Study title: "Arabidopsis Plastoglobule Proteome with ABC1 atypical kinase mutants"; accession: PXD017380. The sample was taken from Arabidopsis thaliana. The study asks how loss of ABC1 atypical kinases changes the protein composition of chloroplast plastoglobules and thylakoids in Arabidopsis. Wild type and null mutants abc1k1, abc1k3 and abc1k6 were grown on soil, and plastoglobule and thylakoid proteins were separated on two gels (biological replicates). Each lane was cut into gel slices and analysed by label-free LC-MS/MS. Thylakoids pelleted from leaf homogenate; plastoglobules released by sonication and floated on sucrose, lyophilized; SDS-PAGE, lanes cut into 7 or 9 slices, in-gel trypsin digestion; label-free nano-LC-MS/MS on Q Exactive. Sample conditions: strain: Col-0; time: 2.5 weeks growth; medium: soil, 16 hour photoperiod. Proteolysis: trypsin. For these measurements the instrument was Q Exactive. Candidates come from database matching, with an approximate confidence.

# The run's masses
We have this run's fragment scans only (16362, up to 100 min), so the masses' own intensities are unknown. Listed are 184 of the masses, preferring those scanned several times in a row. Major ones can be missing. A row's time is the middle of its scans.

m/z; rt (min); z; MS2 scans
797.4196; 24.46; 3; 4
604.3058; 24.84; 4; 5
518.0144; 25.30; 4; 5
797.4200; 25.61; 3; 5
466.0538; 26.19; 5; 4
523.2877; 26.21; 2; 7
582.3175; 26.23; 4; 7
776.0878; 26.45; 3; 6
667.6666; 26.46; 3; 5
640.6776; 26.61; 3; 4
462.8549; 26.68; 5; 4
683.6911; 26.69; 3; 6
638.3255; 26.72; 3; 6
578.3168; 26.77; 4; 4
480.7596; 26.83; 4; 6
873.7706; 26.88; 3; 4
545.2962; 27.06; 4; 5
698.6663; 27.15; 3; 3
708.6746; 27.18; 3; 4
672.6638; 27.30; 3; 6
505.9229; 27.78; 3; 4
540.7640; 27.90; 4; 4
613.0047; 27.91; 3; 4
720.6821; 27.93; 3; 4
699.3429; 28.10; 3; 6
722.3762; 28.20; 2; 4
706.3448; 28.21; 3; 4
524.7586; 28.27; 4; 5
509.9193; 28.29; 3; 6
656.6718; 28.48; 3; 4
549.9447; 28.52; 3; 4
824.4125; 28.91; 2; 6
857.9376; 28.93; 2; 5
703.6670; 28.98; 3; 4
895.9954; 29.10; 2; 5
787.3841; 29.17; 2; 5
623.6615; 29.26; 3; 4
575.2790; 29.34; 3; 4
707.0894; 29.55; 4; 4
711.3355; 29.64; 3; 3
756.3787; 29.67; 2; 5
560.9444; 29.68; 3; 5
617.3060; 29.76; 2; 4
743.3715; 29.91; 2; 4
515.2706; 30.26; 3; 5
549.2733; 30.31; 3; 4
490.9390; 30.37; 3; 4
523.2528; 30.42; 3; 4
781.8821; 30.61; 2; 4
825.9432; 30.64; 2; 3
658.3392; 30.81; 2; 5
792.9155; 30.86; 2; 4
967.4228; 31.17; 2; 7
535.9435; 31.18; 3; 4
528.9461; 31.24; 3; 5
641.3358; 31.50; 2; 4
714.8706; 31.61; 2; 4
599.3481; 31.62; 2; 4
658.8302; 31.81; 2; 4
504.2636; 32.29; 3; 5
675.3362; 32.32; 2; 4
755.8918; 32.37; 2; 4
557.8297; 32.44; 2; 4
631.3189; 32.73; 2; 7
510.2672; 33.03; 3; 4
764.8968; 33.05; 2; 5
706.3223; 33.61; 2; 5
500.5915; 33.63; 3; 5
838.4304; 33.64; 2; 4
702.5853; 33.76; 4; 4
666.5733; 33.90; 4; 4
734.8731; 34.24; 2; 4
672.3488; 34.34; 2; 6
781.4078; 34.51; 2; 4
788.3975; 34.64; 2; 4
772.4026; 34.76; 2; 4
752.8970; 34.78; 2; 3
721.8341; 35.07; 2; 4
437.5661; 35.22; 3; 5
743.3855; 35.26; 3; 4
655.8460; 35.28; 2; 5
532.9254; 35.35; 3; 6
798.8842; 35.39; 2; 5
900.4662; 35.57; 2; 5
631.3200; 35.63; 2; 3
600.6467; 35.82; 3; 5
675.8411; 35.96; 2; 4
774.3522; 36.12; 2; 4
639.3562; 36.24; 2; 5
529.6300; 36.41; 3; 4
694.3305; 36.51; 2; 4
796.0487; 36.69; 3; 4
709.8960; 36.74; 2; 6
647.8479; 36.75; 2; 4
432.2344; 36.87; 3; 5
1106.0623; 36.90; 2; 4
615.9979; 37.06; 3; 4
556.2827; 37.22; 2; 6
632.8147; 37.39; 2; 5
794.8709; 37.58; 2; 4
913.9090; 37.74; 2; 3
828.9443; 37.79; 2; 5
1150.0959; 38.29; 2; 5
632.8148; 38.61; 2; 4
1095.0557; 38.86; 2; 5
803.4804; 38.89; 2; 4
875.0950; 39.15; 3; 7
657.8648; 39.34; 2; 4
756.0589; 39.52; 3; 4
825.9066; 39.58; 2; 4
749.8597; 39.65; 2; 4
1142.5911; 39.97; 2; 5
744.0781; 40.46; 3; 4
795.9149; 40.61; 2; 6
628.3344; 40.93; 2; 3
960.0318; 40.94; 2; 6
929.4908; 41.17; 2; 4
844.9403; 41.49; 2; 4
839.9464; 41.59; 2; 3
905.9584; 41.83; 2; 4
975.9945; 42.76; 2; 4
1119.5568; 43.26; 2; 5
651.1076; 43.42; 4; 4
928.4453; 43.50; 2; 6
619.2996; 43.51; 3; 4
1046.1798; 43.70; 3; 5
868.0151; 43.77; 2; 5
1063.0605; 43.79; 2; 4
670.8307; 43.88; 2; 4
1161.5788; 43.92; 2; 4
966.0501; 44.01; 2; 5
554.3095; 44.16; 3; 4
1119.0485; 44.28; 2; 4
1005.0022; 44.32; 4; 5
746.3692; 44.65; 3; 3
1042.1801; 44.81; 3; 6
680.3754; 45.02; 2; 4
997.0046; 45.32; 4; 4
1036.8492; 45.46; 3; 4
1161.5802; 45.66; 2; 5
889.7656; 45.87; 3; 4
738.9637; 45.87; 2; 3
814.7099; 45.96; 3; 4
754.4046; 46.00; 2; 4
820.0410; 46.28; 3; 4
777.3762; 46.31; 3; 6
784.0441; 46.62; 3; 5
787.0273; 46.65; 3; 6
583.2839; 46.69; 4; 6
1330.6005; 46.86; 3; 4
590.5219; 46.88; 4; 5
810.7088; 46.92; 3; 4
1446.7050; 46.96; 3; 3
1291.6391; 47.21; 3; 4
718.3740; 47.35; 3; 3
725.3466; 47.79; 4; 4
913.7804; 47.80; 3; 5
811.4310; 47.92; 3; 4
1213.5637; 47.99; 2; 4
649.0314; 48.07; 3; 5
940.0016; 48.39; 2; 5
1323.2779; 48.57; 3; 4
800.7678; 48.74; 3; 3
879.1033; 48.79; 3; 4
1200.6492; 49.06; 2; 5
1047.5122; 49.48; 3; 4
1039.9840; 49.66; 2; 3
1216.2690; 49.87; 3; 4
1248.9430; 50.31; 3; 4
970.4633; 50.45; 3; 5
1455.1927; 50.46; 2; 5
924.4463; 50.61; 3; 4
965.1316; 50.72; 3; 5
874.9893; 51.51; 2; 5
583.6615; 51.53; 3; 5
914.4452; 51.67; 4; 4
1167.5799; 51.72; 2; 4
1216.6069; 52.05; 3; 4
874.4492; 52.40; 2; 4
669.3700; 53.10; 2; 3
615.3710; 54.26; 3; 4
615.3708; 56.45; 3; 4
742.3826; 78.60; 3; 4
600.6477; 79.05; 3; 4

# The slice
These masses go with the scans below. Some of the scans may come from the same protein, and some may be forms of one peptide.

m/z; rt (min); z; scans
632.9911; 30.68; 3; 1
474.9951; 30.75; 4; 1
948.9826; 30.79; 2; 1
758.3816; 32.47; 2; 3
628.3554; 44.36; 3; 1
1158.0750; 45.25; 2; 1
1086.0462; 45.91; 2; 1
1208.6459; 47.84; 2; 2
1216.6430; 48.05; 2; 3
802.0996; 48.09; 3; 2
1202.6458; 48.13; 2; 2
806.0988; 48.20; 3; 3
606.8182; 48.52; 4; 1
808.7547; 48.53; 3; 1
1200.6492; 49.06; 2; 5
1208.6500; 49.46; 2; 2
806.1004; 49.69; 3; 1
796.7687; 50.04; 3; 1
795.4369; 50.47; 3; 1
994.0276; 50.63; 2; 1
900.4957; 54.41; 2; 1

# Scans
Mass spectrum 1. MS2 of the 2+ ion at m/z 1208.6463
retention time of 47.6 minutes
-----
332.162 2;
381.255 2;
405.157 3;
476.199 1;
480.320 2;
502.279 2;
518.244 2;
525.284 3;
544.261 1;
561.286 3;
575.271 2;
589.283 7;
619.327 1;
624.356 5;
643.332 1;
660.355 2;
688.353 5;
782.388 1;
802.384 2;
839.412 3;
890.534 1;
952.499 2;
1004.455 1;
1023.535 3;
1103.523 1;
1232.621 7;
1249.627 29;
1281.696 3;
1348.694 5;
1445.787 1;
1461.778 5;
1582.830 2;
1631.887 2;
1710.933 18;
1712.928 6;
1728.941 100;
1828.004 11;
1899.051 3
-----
Best candidate: WAM(ox)LAVPGILVPEALGYGNW(ox)VK, tentative; or W(ox)AMLAVPGILVPEALGYGNW(ox)VK, speculative
From: Chlorophyll a-b binding protein 6, chloroplastic (LHCA1, Q01667), if the peptide is right
Peaks accounted for (first sequence): LAVP internal 381.255 | b3 405.157 | PGILV internal 480.320 | b4 518.244 | b5-64 525.284 | a5 561.286 | b5 589.283 | y5 619.327 | b6-64 624.356 | a6 660.355 | b6 688.353 | y6 782.388 | y7 839.412 | y8 952.499 | y9 1023.535 | y11 1249.627 | y12 1348.694 | y13 1461.778 | y15 1631.887 | y16-18 1710.933 | y16 1728.941 | y17 1828.004 | y18 1899.051

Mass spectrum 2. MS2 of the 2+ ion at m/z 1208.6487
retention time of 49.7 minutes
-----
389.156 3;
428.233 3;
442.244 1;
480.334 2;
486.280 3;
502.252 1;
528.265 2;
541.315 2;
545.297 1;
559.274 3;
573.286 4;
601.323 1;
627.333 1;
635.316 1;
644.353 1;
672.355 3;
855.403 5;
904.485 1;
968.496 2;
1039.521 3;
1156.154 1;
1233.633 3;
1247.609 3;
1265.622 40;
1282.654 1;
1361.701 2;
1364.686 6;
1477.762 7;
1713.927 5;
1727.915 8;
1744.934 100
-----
Best candidate: WAMLAVPGILVPEALGYGNW(diox)VK, speculative
From: Chlorophyll a-b binding protein 6, chloroplastic (LHCA1, Q01667), if the peptide is right
Peaks accounted for: b4 502.252 | b5 573.286 | y5 635.316 | b6 672.355 | y7 855.403 | y8 968.496 | y9 1039.521 | y11-18 1247.609 | y11 1265.622 | y12 1364.686 | y13 1477.762 | y16-17 1727.915 | y16 1744.934

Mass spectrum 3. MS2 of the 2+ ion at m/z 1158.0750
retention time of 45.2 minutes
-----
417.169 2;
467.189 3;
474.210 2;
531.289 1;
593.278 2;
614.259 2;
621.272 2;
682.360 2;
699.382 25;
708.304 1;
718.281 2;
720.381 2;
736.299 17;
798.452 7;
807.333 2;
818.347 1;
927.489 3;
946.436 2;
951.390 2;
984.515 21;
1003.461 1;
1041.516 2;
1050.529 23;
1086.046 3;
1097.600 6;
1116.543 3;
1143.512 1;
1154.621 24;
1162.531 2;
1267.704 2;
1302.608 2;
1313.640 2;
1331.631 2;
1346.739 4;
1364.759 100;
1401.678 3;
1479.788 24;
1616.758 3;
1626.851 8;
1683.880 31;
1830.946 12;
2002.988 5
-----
Best candidate: GSAPGDFGFDPLGLGEVPANLER, firm
From: Chlorophyll a-b binding protein 6, chloroplastic (LHCA1, Q01667)
Peaks accounted for: b6-18 467.189 | y4 531.289 | b7-18 614.259 | PGDFGF internal 621.272 | y6-17 682.360 | y6 699.382 | y7 798.452 | b9-18 818.347 | y8 927.489 | b10 951.390 | y9 984.515 | y20-18^2 1041.516 | y20^2 1050.529 | y21^2 1086.046 | y10 1097.600 | b12-18 1143.512 | y11 1154.621 | y12 1267.704 | b14 1331.631 | y13-18 1346.739 | y13 1364.759 | y14 1479.788 | b17 1616.758 | y15 1626.851 | y16 1683.880 | y17 1830.946 | y19 2002.988

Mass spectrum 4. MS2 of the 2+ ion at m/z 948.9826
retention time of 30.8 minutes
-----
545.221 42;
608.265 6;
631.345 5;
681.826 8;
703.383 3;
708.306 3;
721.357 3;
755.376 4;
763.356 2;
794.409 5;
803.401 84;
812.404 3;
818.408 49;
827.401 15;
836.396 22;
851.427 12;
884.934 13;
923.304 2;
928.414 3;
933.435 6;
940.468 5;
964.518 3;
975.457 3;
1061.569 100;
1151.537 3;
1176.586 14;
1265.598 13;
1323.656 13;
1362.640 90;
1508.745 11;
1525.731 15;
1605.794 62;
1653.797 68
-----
Best candidate: KYPGGAFDPLGYSK(cam)DPK, fair
From: Chlorophyll a-b binding protein 6, chloroplastic (LHCA1, Q01667), if the peptide is right
Peaks accounted for: y5 631.345 | PLGYSK(cam) internal 703.383 | b7 721.357 | y6 794.409 | y15^2 803.401 | b15-18^2 818.408 | b15^2 827.401 | b8 836.396 | y7 851.427 | y16^2 884.934 | b9 933.435 | precursor-17^2 940.468 | y8 964.518 | y9 1061.569 | y10 1176.586 | y11 1323.656 | y14 1508.745 | y15 1605.794 | b15 1653.797

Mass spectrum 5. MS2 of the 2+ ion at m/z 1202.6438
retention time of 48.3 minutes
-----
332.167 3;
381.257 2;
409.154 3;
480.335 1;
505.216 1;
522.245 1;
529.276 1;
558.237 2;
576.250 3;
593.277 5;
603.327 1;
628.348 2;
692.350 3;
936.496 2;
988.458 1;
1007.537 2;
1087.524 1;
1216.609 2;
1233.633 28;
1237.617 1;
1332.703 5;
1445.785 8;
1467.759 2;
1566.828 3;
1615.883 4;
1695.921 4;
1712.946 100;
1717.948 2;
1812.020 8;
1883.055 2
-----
Best candidate: W(kyn)AM(ox)LAVPGILVPEALGYGNWVK, good
From: Chlorophyll a-b binding protein 6, chloroplastic (LHCA1, Q01667)
Peaks accounted for: AM(ox)L internal 332.167 | b3 409.154 | b4 522.245 | y4-17 529.276 | b5 593.277 | y5 603.327 | b6-64 628.348 | b6 692.350 | y8 936.496 | y9 1007.537 | y11-17 1216.609 | y11 1233.633 | y12 1332.703 | y13 1445.785 | y15 1615.883 | y16-17 1695.921 | y16 1712.946 | y17 1812.020 | y18 1883.055

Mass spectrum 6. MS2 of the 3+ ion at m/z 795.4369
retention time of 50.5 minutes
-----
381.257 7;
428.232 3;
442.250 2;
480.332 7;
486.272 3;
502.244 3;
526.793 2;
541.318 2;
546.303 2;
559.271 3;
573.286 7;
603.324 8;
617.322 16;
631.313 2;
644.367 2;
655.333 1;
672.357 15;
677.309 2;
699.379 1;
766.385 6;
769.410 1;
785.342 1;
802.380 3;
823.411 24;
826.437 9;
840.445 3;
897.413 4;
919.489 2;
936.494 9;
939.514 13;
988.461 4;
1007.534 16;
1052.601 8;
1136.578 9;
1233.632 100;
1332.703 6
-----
Relative to scan 5, the neutral mass is about 19.98 Da lighter. Shared peaks include that scan's y5, y8, y9, y11 and y12. Shifted by that mass: that scan's b5 to 573.286, b6 to 672.357.
Best candidate: WAMLAVPGILVPEALGYGNWVK, firm
From: Chlorophyll a-b binding protein 6, chloroplastic (LHCA1, Q01667)
Peaks accounted for: b4 502.244 | y4 546.303 | b5 573.286 | y5 603.324 | y11^2 617.322 | PEALGY internal 631.313 | b6 672.357 | y6 766.385 | b7 769.410 | y7 823.411 | b8 826.437 | y8 936.494 | b9 939.514 | y9 1007.534 | b10 1052.601 | y10 1136.578 | y11 1233.632 | y12 1332.703

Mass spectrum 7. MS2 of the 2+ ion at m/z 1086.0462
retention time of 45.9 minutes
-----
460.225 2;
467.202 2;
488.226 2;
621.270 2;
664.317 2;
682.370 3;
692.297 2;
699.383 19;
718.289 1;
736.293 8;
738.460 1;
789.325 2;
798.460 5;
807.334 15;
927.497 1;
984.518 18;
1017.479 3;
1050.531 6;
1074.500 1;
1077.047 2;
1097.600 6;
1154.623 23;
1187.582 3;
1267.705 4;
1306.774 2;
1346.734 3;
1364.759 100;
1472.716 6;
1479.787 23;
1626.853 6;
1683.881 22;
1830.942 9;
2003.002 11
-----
Compared with scan 3, this peptide measures about 144.06 Da lighter. The peaks in common include scan 3's y12, y13, y14, y15, y16, y17, y19 and y20^2. Shifted by that mass: scan 3's b10 to 807.334 (b8 here), b14 to 1187.582 (b12 here), b17 to 1472.716 (b15 here).
Best candidate: APGDFGFDPLGLGEVPANLER, firm
From: Chlorophyll a-b binding protein 6, chloroplastic (LHCA1, Q01667)
Peaks accounted for: PGDFGF internal 621.270 | y6 699.383 | b8-18 789.325 | y7 798.460 | b8 807.334 | y8 927.497 | y9 984.518 | b10 1017.479 | y20^2 1050.531 | b11 1074.500 | precursor-18^2 1077.047 | y10 1097.600 | y11 1154.623 | b12 1187.582 | y12 1267.705 | y13 1364.759 | b15 1472.716 | y14 1479.787 | y15 1626.853 | y16 1683.881 | y17 1830.942 | y19 2003.002

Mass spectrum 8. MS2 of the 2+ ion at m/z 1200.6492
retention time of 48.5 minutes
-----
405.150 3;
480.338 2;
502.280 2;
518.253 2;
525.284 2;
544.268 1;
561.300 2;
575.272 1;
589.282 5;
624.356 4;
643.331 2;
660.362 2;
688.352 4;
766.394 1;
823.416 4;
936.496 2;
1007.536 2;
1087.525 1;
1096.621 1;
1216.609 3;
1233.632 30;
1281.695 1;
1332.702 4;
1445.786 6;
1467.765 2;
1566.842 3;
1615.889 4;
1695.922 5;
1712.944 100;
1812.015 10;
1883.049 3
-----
Relative to scan 5, this peptide measures about 3.99 Da lighter. Shared peaks include scan 5's y9, y11, y12, y13, y15, y16, y17 and y18. Moved by the same mass: that scan's b5 to 589.282, b6 to 688.352.
Best candidate: WAM(ox)LAVPGILVPEALGYGNWVK, firm
From: Chlorophyll a-b binding protein 6, chloroplastic (LHCA1, Q01667)
Peaks accounted for: b5-64 525.284 | b5 589.282 | b6-64 624.356 | a6 660.362 | b6 688.352 | y6 766.394 | y7 823.416 | y8 936.496 | y9 1007.536 | y11-17 1216.609 | y11 1233.632 | y12 1332.702 | y13 1445.786 | y15 1615.889 | y16-17 1695.922 | y16 1712.944 | y17 1812.015 | y18 1883.049

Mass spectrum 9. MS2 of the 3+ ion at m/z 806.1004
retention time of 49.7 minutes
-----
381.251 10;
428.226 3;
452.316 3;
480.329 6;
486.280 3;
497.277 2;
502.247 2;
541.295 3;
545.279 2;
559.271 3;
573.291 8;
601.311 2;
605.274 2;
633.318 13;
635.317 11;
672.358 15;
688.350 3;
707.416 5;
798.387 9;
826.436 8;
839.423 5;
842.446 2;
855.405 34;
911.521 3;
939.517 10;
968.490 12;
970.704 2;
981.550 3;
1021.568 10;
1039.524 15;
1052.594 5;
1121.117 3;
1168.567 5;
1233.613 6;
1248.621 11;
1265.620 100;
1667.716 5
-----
Against scan 6, the neutral mass is about 31.99 Da heavier. The peaks in common include scan 6's b4, b5, b6, b8, b9 and b10. Shifted by that mass: scan 6's y5 to 635.317, y6 to 798.387, y7 to 855.405, y8 to 968.490, y9 to 1039.524.
Best candidate: WAMLAVPGILVPEALGYGNW(diox)VK, good
From: Chlorophyll a-b binding protein 6, chloroplastic (LHCA1, Q01667)
Peaks accounted for: LAVP internal 381.251 | b4 502.247 | b5 573.291 | y11^2 633.318 | y5 635.317 | b6 672.358 | y6 798.387 | b8 826.436 | y7 855.405 | a9 911.521 | b9 939.517 | y8 968.490 | y9 1039.524 | b10 1052.594 | y10 1168.567 | y11 1265.620

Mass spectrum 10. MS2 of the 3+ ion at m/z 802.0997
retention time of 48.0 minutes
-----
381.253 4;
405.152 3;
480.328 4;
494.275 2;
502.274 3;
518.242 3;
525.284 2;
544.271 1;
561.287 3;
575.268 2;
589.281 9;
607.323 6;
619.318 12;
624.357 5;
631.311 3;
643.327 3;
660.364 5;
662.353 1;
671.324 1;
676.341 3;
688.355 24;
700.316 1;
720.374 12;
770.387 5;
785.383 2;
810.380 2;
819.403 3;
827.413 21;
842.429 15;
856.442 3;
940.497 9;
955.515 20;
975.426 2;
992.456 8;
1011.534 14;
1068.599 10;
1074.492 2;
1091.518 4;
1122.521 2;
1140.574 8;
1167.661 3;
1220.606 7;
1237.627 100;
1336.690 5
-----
Relative to scan 8, the neutral mass is about 3.99 Da heavier. Recurring here: scan 8's b5 and b6. Moved by the same mass: scan 8's y6 to 770.387, y7 to 827.413, y8 to 940.497, y9 to 1011.534, y11 to 1237.627.
Best candidate: WAM(ox)LAVPGILVPEALGYGNW(kyn)VK, fair; or W(ox)AMLAVPGILVPEALGYGNW(kyn)VK, speculative
From: Chlorophyll a-b binding protein 6, chloroplastic (LHCA1, Q01667)
Peaks accounted for (first sequence): LAVP internal 381.253 | b4 518.242 | b5-64 525.284 | a5 561.287 | b5 589.281 | y5 607.323 | y11^2 619.318 | b6-64 624.357 | PEALGY internal 631.311 | b6 688.355 | y6 770.387 | y7-17 810.380 | y7 827.413 | b8 842.429 | y8 940.497 | b9 955.515 | y9 1011.534 | b10 1068.599 | y10 1140.574 | b11 1167.661 | y11-17 1220.606 | y11 1237.627 | y12 1336.690

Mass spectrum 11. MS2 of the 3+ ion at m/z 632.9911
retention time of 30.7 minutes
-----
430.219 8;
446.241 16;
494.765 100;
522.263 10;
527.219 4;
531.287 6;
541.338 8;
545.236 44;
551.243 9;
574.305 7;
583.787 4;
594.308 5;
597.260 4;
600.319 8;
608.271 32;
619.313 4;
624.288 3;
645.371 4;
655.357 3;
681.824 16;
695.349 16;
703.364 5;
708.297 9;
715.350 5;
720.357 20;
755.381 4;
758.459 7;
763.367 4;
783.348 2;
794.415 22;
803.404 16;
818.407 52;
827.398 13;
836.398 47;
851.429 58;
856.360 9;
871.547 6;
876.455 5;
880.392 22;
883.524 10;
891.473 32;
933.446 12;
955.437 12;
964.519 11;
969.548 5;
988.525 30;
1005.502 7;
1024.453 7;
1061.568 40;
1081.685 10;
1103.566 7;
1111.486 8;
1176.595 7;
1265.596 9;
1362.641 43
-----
Best candidate: KYPGGAFDPLGYSK(cam)DPK, fair
From: Chlorophyll a-b binding protein 6, chloroplastic (LHCA1, Q01667), if the peptide is right
Peaks accounted for: b4 446.241 | y9^2 531.287 | PGGAFD internal 545.236 | b6 574.305 | b7-18 703.364 | y6 794.415 | y15^2 803.404 | b15-18^2 818.407 | b15^2 827.398 | b8 836.398 | y7 851.429 | b9 933.446 | y8 964.519 | y9 1061.568 | b11 1103.566 | y10 1176.595

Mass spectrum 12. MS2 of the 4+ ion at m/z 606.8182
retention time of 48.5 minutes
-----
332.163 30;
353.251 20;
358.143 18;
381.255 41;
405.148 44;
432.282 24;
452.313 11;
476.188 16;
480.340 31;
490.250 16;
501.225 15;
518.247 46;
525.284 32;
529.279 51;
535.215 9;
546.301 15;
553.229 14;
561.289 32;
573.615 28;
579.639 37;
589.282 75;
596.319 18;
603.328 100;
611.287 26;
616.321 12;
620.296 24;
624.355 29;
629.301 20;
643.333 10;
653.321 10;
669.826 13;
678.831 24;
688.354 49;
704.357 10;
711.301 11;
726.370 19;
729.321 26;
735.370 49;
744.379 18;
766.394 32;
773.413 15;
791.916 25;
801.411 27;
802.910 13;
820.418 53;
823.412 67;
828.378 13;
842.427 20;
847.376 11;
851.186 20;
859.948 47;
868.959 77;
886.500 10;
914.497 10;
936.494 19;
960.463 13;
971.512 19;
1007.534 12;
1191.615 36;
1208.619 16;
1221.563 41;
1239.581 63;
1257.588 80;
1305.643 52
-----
Relative to scan 8, this peptide measures about 23.96 Da heavier. Shared peaks include scan 8's b5, b6, y6, y7, y8 and y9. Shifted by that mass: that scan's y11 to 1257.588.
Best candidate: WAM(ox)LAVPGILVPEALGYGNWVK + an aluminium ion in place of three protons (+23.958 Da) (site open), fair; or W(ox)AMLAVPGILVPEALGYGNWVK and an aluminium ion in place of three protons (+23.958 Da), position not fixed by the fragments, speculative
From: Chlorophyll a-b binding protein 6, chloroplastic (LHCA1, Q01667)
Peaks accounted for (first sequence): AM(ox)L internal 332.163 | a4 490.250 | b4 518.247 | b5-64 525.284 | y4-17 529.279 | y4 546.301 | a5 561.289 | b5 589.282 | y5 603.328 | y11-18^2 620.296 | b6-64 624.355 | y11^2 629.301 | y12-18^2 669.826 | y12^2 678.831 | b6 688.354 | y13-18^2 726.370 | y13^2 735.370 | y6 766.394 | y14^2 791.916 | y15^2 820.418 | y7 823.412 | b8 842.427 | y16-18^2 859.948 | y16^2 868.959 | y8 936.494 | y9 1007.534 | y11-18 1239.581 | y11 1257.588

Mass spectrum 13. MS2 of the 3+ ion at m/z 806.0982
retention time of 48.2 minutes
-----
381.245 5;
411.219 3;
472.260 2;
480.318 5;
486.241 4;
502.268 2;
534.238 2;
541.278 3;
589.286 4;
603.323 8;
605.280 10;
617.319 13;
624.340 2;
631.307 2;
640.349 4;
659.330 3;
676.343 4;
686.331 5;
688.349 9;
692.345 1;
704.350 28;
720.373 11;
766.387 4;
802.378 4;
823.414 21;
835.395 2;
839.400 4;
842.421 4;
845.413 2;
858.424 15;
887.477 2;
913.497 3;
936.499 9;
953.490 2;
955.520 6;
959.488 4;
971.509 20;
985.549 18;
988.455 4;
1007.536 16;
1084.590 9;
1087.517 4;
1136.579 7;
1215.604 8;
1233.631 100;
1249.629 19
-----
Relative to scan 6, the neutral mass is about 31.98 Da heavier. The peaks in common include scan 6's y5, y6, y7, y8, y9, y10, y11 and y11^2. Moved by the same mass: scan 6's b4 to 534.238, b5 to 605.280, b6 to 704.350, b8 to 858.424, b9 to 971.509.
Best candidate: W(diox)AMLAVPGILVPEALGYGNWVK, tentative; or WAM(diox)LAVPGILVPEALGYGNWVK, speculative
From: Chlorophyll a-b binding protein 6, chloroplastic (LHCA1, Q01667)
Peaks accounted for (first sequence): PGILV internal 480.318 | b4 534.238 | y5 603.323 | b5 605.280 | y11^2 617.319 | PEALGY internal 631.307 | b6-18 686.331 | b6 704.350 | y6 766.387 | y7 823.414 | b8 858.424 | y8 936.499 | b9-18 953.490 | b9 971.509 | y9 1007.536 | b10 1084.590 | y10 1136.579 | y11 1233.631

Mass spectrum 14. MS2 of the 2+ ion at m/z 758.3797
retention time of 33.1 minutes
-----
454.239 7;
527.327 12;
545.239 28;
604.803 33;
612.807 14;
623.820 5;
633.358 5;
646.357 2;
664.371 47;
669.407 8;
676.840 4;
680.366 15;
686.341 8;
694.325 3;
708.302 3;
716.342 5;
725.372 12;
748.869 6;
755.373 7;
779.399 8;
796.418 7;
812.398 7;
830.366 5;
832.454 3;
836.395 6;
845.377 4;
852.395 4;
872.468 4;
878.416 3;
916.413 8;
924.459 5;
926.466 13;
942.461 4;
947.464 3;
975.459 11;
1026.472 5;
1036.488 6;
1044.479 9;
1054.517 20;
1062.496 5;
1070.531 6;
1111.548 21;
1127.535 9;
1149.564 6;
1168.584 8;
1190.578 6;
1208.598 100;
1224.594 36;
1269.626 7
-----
Best candidate: KYP(ox)GGAFDPLGYSK, speculative
From: Chlorophyll a-b binding protein 6, chloroplastic (LHCA1, Q01667), if the peptide is right
Peaks accounted for: y12^2 612.807 | y6-18 646.357 | y6 664.371 | y13^2 694.325 | y7 779.399 | b8 852.395 | y8 926.466 | y10 1054.517 | y11 1111.548 | y12 1224.594

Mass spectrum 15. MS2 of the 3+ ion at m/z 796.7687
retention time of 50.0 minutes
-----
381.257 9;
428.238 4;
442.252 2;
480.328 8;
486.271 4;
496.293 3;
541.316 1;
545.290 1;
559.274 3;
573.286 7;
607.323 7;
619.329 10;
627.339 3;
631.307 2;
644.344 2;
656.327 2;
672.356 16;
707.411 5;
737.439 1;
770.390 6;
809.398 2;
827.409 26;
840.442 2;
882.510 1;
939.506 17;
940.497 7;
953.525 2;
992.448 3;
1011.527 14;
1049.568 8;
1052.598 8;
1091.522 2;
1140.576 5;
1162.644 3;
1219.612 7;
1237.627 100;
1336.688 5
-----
Compared with scan 6, the neutral mass is about 4.00 Da heavier. Recurring here: that scan's b5, b6, b9 and b10. Shifted by that mass: scan 6's y5 to 607.323, y6 to 770.390, y7 to 827.409, y8 to 940.497, y9 to 1011.527.
Best candidate: WAMLAVPGILVPEALGYGNW(kyn)VK, good
From: Chlorophyll a-b binding protein 6, chloroplastic (LHCA1, Q01667)
Peaks accounted for: a5 545.290 | b5 573.286 | y5 607.323 | PEALGY internal 631.307 | b6 672.356 | y6 770.390 | y7 827.409 | b9 939.506 | y8 940.497 | y9 1011.527 | b10 1052.598 | y10 1140.576 | y11-18 1219.612 | y11 1237.627 | y12 1336.688

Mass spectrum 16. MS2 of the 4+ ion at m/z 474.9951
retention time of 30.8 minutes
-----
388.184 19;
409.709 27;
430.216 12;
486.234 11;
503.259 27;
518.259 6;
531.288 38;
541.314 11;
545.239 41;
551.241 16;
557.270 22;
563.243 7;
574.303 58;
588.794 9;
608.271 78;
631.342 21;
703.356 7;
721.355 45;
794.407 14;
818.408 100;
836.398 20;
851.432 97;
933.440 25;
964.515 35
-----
Best candidate: KYPGGAFDPLGYSK(cam)DPK, fair; or KYPGGAFDPLGYSKDPK(cam), speculative
From: Chlorophyll a-b binding protein 6, chloroplastic (LHCA1, Q01667), if the peptide is right
Peaks accounted for (first sequence): SK(cam)D internal 388.184 | b5-17 486.234 | b5 503.259 | PLGYS internal 518.259 | y9^2 531.288 | PGGAFD internal 545.239 | b6-17 557.270 | b6 574.303 | y10^2 588.794 | y5 631.342 | b7-18 703.356 | b7 721.355 | y6 794.407 | b15-18^2 818.408 | b8 836.398 | y7 851.432 | b9 933.440 | y8 964.515

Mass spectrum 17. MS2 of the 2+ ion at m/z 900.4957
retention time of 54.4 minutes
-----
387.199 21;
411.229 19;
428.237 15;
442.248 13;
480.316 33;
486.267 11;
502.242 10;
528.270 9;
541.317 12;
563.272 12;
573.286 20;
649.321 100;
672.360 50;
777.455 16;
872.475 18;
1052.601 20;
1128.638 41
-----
Relative to scan 6, the neutral mass is about 584.31 Da lighter. The peaks in common include that scan's b4, b5, b6 and b10. Moved by the same mass: that scan's y11 to 649.321 (y6 here).
Best candidate: WAMLAVPGILVPEALGY, good
From: Chlorophyll a-b binding protein 6, chloroplastic (LHCA1, Q01667)
Peaks accounted for: PGILV internal 480.316 | b4 502.242 | b5 573.286 | y6 649.321 | b6 672.360 | b10 1052.601 | y11 1128.638

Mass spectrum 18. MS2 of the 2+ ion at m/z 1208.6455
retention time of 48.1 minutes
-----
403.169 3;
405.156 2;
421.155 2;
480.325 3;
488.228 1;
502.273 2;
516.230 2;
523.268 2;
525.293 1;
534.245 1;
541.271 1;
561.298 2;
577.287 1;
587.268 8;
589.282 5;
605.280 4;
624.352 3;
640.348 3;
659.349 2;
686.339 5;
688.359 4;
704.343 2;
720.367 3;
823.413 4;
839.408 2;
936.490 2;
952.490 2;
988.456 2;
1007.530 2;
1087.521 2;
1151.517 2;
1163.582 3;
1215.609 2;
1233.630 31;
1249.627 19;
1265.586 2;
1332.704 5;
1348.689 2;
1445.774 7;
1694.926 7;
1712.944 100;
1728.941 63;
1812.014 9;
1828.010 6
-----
Best candidate: W(diox)AMLAVPGILVPEALGYGNWVK, speculative; or WAM(diox)LAVPGILVPEALGYGNWVK, speculative
From: Chlorophyll a-b binding protein 6, chloroplastic (LHCA1, Q01667), if the peptide is right
Peaks accounted for (first sequence): b3 421.155 | b4-18 516.230 | b4 534.245 | b5-18 587.268 | b5 605.280 | b6-18 686.339 | b6 704.343 | y7 823.413 | y8 936.490 | y9 1007.530 | y11-18 1215.609 | y11 1233.630 | y12 1332.704 | y13 1445.774 | y16-18 1694.926 | y16 1712.944 | y17 1812.014

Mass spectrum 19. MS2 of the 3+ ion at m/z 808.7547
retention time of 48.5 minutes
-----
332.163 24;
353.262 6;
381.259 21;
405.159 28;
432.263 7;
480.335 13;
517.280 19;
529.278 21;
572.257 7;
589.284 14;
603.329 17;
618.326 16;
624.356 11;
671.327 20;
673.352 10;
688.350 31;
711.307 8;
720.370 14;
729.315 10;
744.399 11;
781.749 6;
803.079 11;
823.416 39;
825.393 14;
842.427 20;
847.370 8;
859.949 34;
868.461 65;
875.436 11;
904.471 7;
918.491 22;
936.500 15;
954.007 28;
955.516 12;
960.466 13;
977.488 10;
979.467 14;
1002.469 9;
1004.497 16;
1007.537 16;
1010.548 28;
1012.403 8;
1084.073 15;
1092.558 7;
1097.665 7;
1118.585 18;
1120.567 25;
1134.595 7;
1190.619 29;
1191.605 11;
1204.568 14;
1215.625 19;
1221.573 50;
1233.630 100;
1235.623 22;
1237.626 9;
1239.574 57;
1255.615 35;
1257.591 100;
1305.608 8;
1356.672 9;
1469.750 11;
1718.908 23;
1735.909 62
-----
Relative to scan 8, this peptide measures about 23.96 Da heavier. Recurring here: that scan's b5, b6, y7, y8 and y9. Shifted by that mass: that scan's y11 to 1257.591, y12 to 1356.672, y13 to 1469.750.
Best candidate: WAM(ox)LAVPGILVPEALGYGNWVK with an aluminium ion in place of three protons (+23.958 Da) (unlocalised), fair; or W(ox)AMLAVPGILVPEALGYGNWVK with an aluminium ion in place of three protons (+23.958 Da) (unlocalised), speculative
From: Chlorophyll a-b binding protein 6, chloroplastic (LHCA1, Q01667)
Peaks accounted for (first sequence): b3 405.159 | y3 432.263 | y4-17 529.278 | y10-17^2 572.257 | b5 589.284 | y5 603.329 | b6-64 624.356 | b6 688.350 | precursor-17^3 803.079 | y7 823.416 | b8 842.427 | y16-18^2 859.949 | y17^2 918.491 | y8 936.500 | y18^2 954.007 | b9 955.516 | y9 1007.537 | y19^2 1010.548 | y20^2 1084.073 | y11-18 1239.574 | y11 1257.591 | y12 1356.672 | y13 1469.750 | y16-18 1718.908

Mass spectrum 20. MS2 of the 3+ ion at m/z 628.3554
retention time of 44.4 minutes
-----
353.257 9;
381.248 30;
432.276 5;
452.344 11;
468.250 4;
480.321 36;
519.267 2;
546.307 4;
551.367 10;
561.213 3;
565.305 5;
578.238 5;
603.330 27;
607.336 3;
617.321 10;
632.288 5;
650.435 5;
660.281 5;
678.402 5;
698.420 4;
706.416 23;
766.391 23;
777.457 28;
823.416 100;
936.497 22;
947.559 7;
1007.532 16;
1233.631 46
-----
Compared with scan 6, the neutral mass is about 501.24 Da lighter. Recurring here: that scan's y4, y5, y6, y7, y8, y9, y11 and y11^2.
Best candidate: AVPGILVPEALGYGNWVK, good
From: Chlorophyll a-b binding protein 6, chloroplastic (LHCA1, Q01667)
Peaks accounted for: PGIL internal 381.248 | PEALG internal 468.250 | PGILV internal 480.321 | y4 546.307 | y5 603.330 | y11^2 617.321 | b7 650.435 | y6 766.391 | y7 823.416 | y8 936.497 | b10 947.559 | y9 1007.532 | y11 1233.631

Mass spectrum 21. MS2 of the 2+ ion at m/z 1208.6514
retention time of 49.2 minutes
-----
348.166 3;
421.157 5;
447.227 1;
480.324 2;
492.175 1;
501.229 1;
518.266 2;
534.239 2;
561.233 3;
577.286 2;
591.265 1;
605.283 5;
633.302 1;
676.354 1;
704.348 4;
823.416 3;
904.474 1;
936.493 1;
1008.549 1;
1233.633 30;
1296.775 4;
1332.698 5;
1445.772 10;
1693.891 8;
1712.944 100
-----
Best candidate: W(ox)AM(ox)LAVPGILVPEALGYGNWVK, tentative
From: Chlorophyll a-b binding protein 6, chloroplastic (LHCA1, Q01667), if the peptide is right
Peaks accounted for: b3 421.157 | PGILV internal 480.324 | b4 534.239 | a5 577.286 | b5 605.283 | a6 676.354 | b6 704.348 | y7 823.416 | y8 936.493 | y11 1233.633 | y12 1332.698 | y13 1445.772 | y16 1712.944

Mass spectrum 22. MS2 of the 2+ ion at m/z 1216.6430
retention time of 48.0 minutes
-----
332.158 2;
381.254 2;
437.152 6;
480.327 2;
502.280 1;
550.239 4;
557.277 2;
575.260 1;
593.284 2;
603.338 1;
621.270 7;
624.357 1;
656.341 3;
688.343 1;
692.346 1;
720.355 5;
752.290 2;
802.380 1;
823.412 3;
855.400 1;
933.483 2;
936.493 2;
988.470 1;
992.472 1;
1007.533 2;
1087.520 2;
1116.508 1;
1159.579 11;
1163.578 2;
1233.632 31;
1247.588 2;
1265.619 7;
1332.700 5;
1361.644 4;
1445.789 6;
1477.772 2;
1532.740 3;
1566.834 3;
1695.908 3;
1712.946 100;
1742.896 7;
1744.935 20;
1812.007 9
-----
Best candidate: W(diox)AM(ox)LAVPGILVPEALGYGNWVK, tentative
From: Chlorophyll a-b binding protein 6, chloroplastic (LHCA1, Q01667), if the peptide is right
Peaks accounted for: LAVP internal 381.254 | b3 437.152 | b4 550.239 | b5-64 557.277 | b5 621.270 | b6-64 656.341 | y7 823.412 | y8 936.493 | y9 1007.533 | y11 1233.632 | y12 1332.700 | y13 1445.789 | y16-17 1695.908 | y16 1712.946 | y17 1812.007

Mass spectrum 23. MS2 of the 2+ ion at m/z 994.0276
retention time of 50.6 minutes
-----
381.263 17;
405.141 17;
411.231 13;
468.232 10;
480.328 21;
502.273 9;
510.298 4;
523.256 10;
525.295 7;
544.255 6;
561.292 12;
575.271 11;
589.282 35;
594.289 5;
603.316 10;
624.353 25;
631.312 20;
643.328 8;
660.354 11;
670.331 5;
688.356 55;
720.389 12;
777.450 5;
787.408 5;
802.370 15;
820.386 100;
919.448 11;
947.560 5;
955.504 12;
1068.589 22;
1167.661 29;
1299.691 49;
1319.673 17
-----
Against scan 8, this peptide measures about 413.24 Da lighter. The peaks in common include scan 8's b5 and b6. Moved by the same mass: scan 8's y8 to 523.256 (y5 here), y9 to 594.289 (y6 here), y11 to 820.386 (y8 here), y12 to 919.448 (y9 here), y16 to 1299.691 (y13 here).
Best candidate: WAM(ox)LAVPGILVPEALGYGN, tentative; or W(ox)AMLAVPGILVPEALGYGN, speculative
From: Chlorophyll a-b binding protein 6, chloroplastic (LHCA1, Q01667)
Peaks accounted for (first sequence): y5 523.256 | b5 589.282 | y6 594.289 | b6-64 624.353 | PEALGY internal 631.312 | a6 660.354 | b6-18 670.331 | b6 688.356 | y8-18 802.370 | y8 820.386 | y9 919.448 | b9 955.504 | b10 1068.589 | b11 1167.661 | y13 1299.691

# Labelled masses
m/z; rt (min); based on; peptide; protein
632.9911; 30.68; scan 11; KYPGGAFDPLGYSK(cam)DPK (uncertain); LHCA1, if the peptide is right
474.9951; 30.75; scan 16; KYPGGAFDPLGYSK(cam)DPK (uncertain); LHCA1, if the peptide is right
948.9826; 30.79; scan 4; KYPGGAFDPLGYSK(cam)DPK (uncertain); LHCA1, if the peptide is right
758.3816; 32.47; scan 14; KYP(ox)GGAFDPLGYSK (only a guess); LHCA1, if the peptide is right
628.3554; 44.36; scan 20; AVPGILVPEALGYGNWVK; LHCA1
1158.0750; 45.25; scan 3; GSAPGDFGFDPLGLGEVPANLER; LHCA1
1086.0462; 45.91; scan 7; APGDFGFDPLGLGEVPANLER; LHCA1
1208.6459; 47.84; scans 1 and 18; WAM(ox)LAVPGILVPEALGYGNW(ox)VK (only a guess); LHCA1, if the peptide is right
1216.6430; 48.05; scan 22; W(diox)AM(ox)LAVPGILVPEALGYGNWVK (only a guess); LHCA1, if the peptide is right
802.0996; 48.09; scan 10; WAM(ox)LAVPGILVPEALGYGNW(kyn)VK (site uncertain); LHCA1
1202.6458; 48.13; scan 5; W(kyn)AM(ox)LAVPGILVPEALGYGNWVK; LHCA1
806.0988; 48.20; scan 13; W(diox)AMLAVPGILVPEALGYGNWVK (site uncertain); LHCA1
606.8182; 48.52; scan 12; WAM(ox)LAVPGILVPEALGYGNWVK, carrying an aluminium ion in place of three protons (+23.958 Da) at an undetermined site (site uncertain); LHCA1
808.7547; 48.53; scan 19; WAM(ox)LAVPGILVPEALGYGNWVK, carrying an aluminium ion in place of three protons (+23.958 Da) at an undetermined site (site uncertain); LHCA1
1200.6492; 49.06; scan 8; WAM(ox)LAVPGILVPEALGYGNWVK; LHCA1
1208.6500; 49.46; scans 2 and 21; W(ox)AM(ox)LAVPGILVPEALGYGNWVK (only a guess); LHCA1, if the peptide is right
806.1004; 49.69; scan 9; WAMLAVPGILVPEALGYGNW(diox)VK; LHCA1
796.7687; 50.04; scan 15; WAMLAVPGILVPEALGYGNW(kyn)VK; LHCA1
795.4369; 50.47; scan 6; WAMLAVPGILVPEALGYGNWVK; LHCA1
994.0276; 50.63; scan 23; WAM(ox)LAVPGILVPEALGYGN (site uncertain); LHCA1
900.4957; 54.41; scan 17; WAMLAVPGILVPEALGY; LHCA1

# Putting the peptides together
- Scans 3, 5, 6, 7, 8, 9, 10, 12, 13, 15, 17, 19, 20 and 23: 6 peptides of Chlorophyll a-b binding protein 6, chloroplastic (LHCA1, Q01667). These scans cover residues 60-82 and 93-114 of its 241 residues. Scans 1, 2, 4, 11, 14, 16, 18, 21 and 22 may belong here too.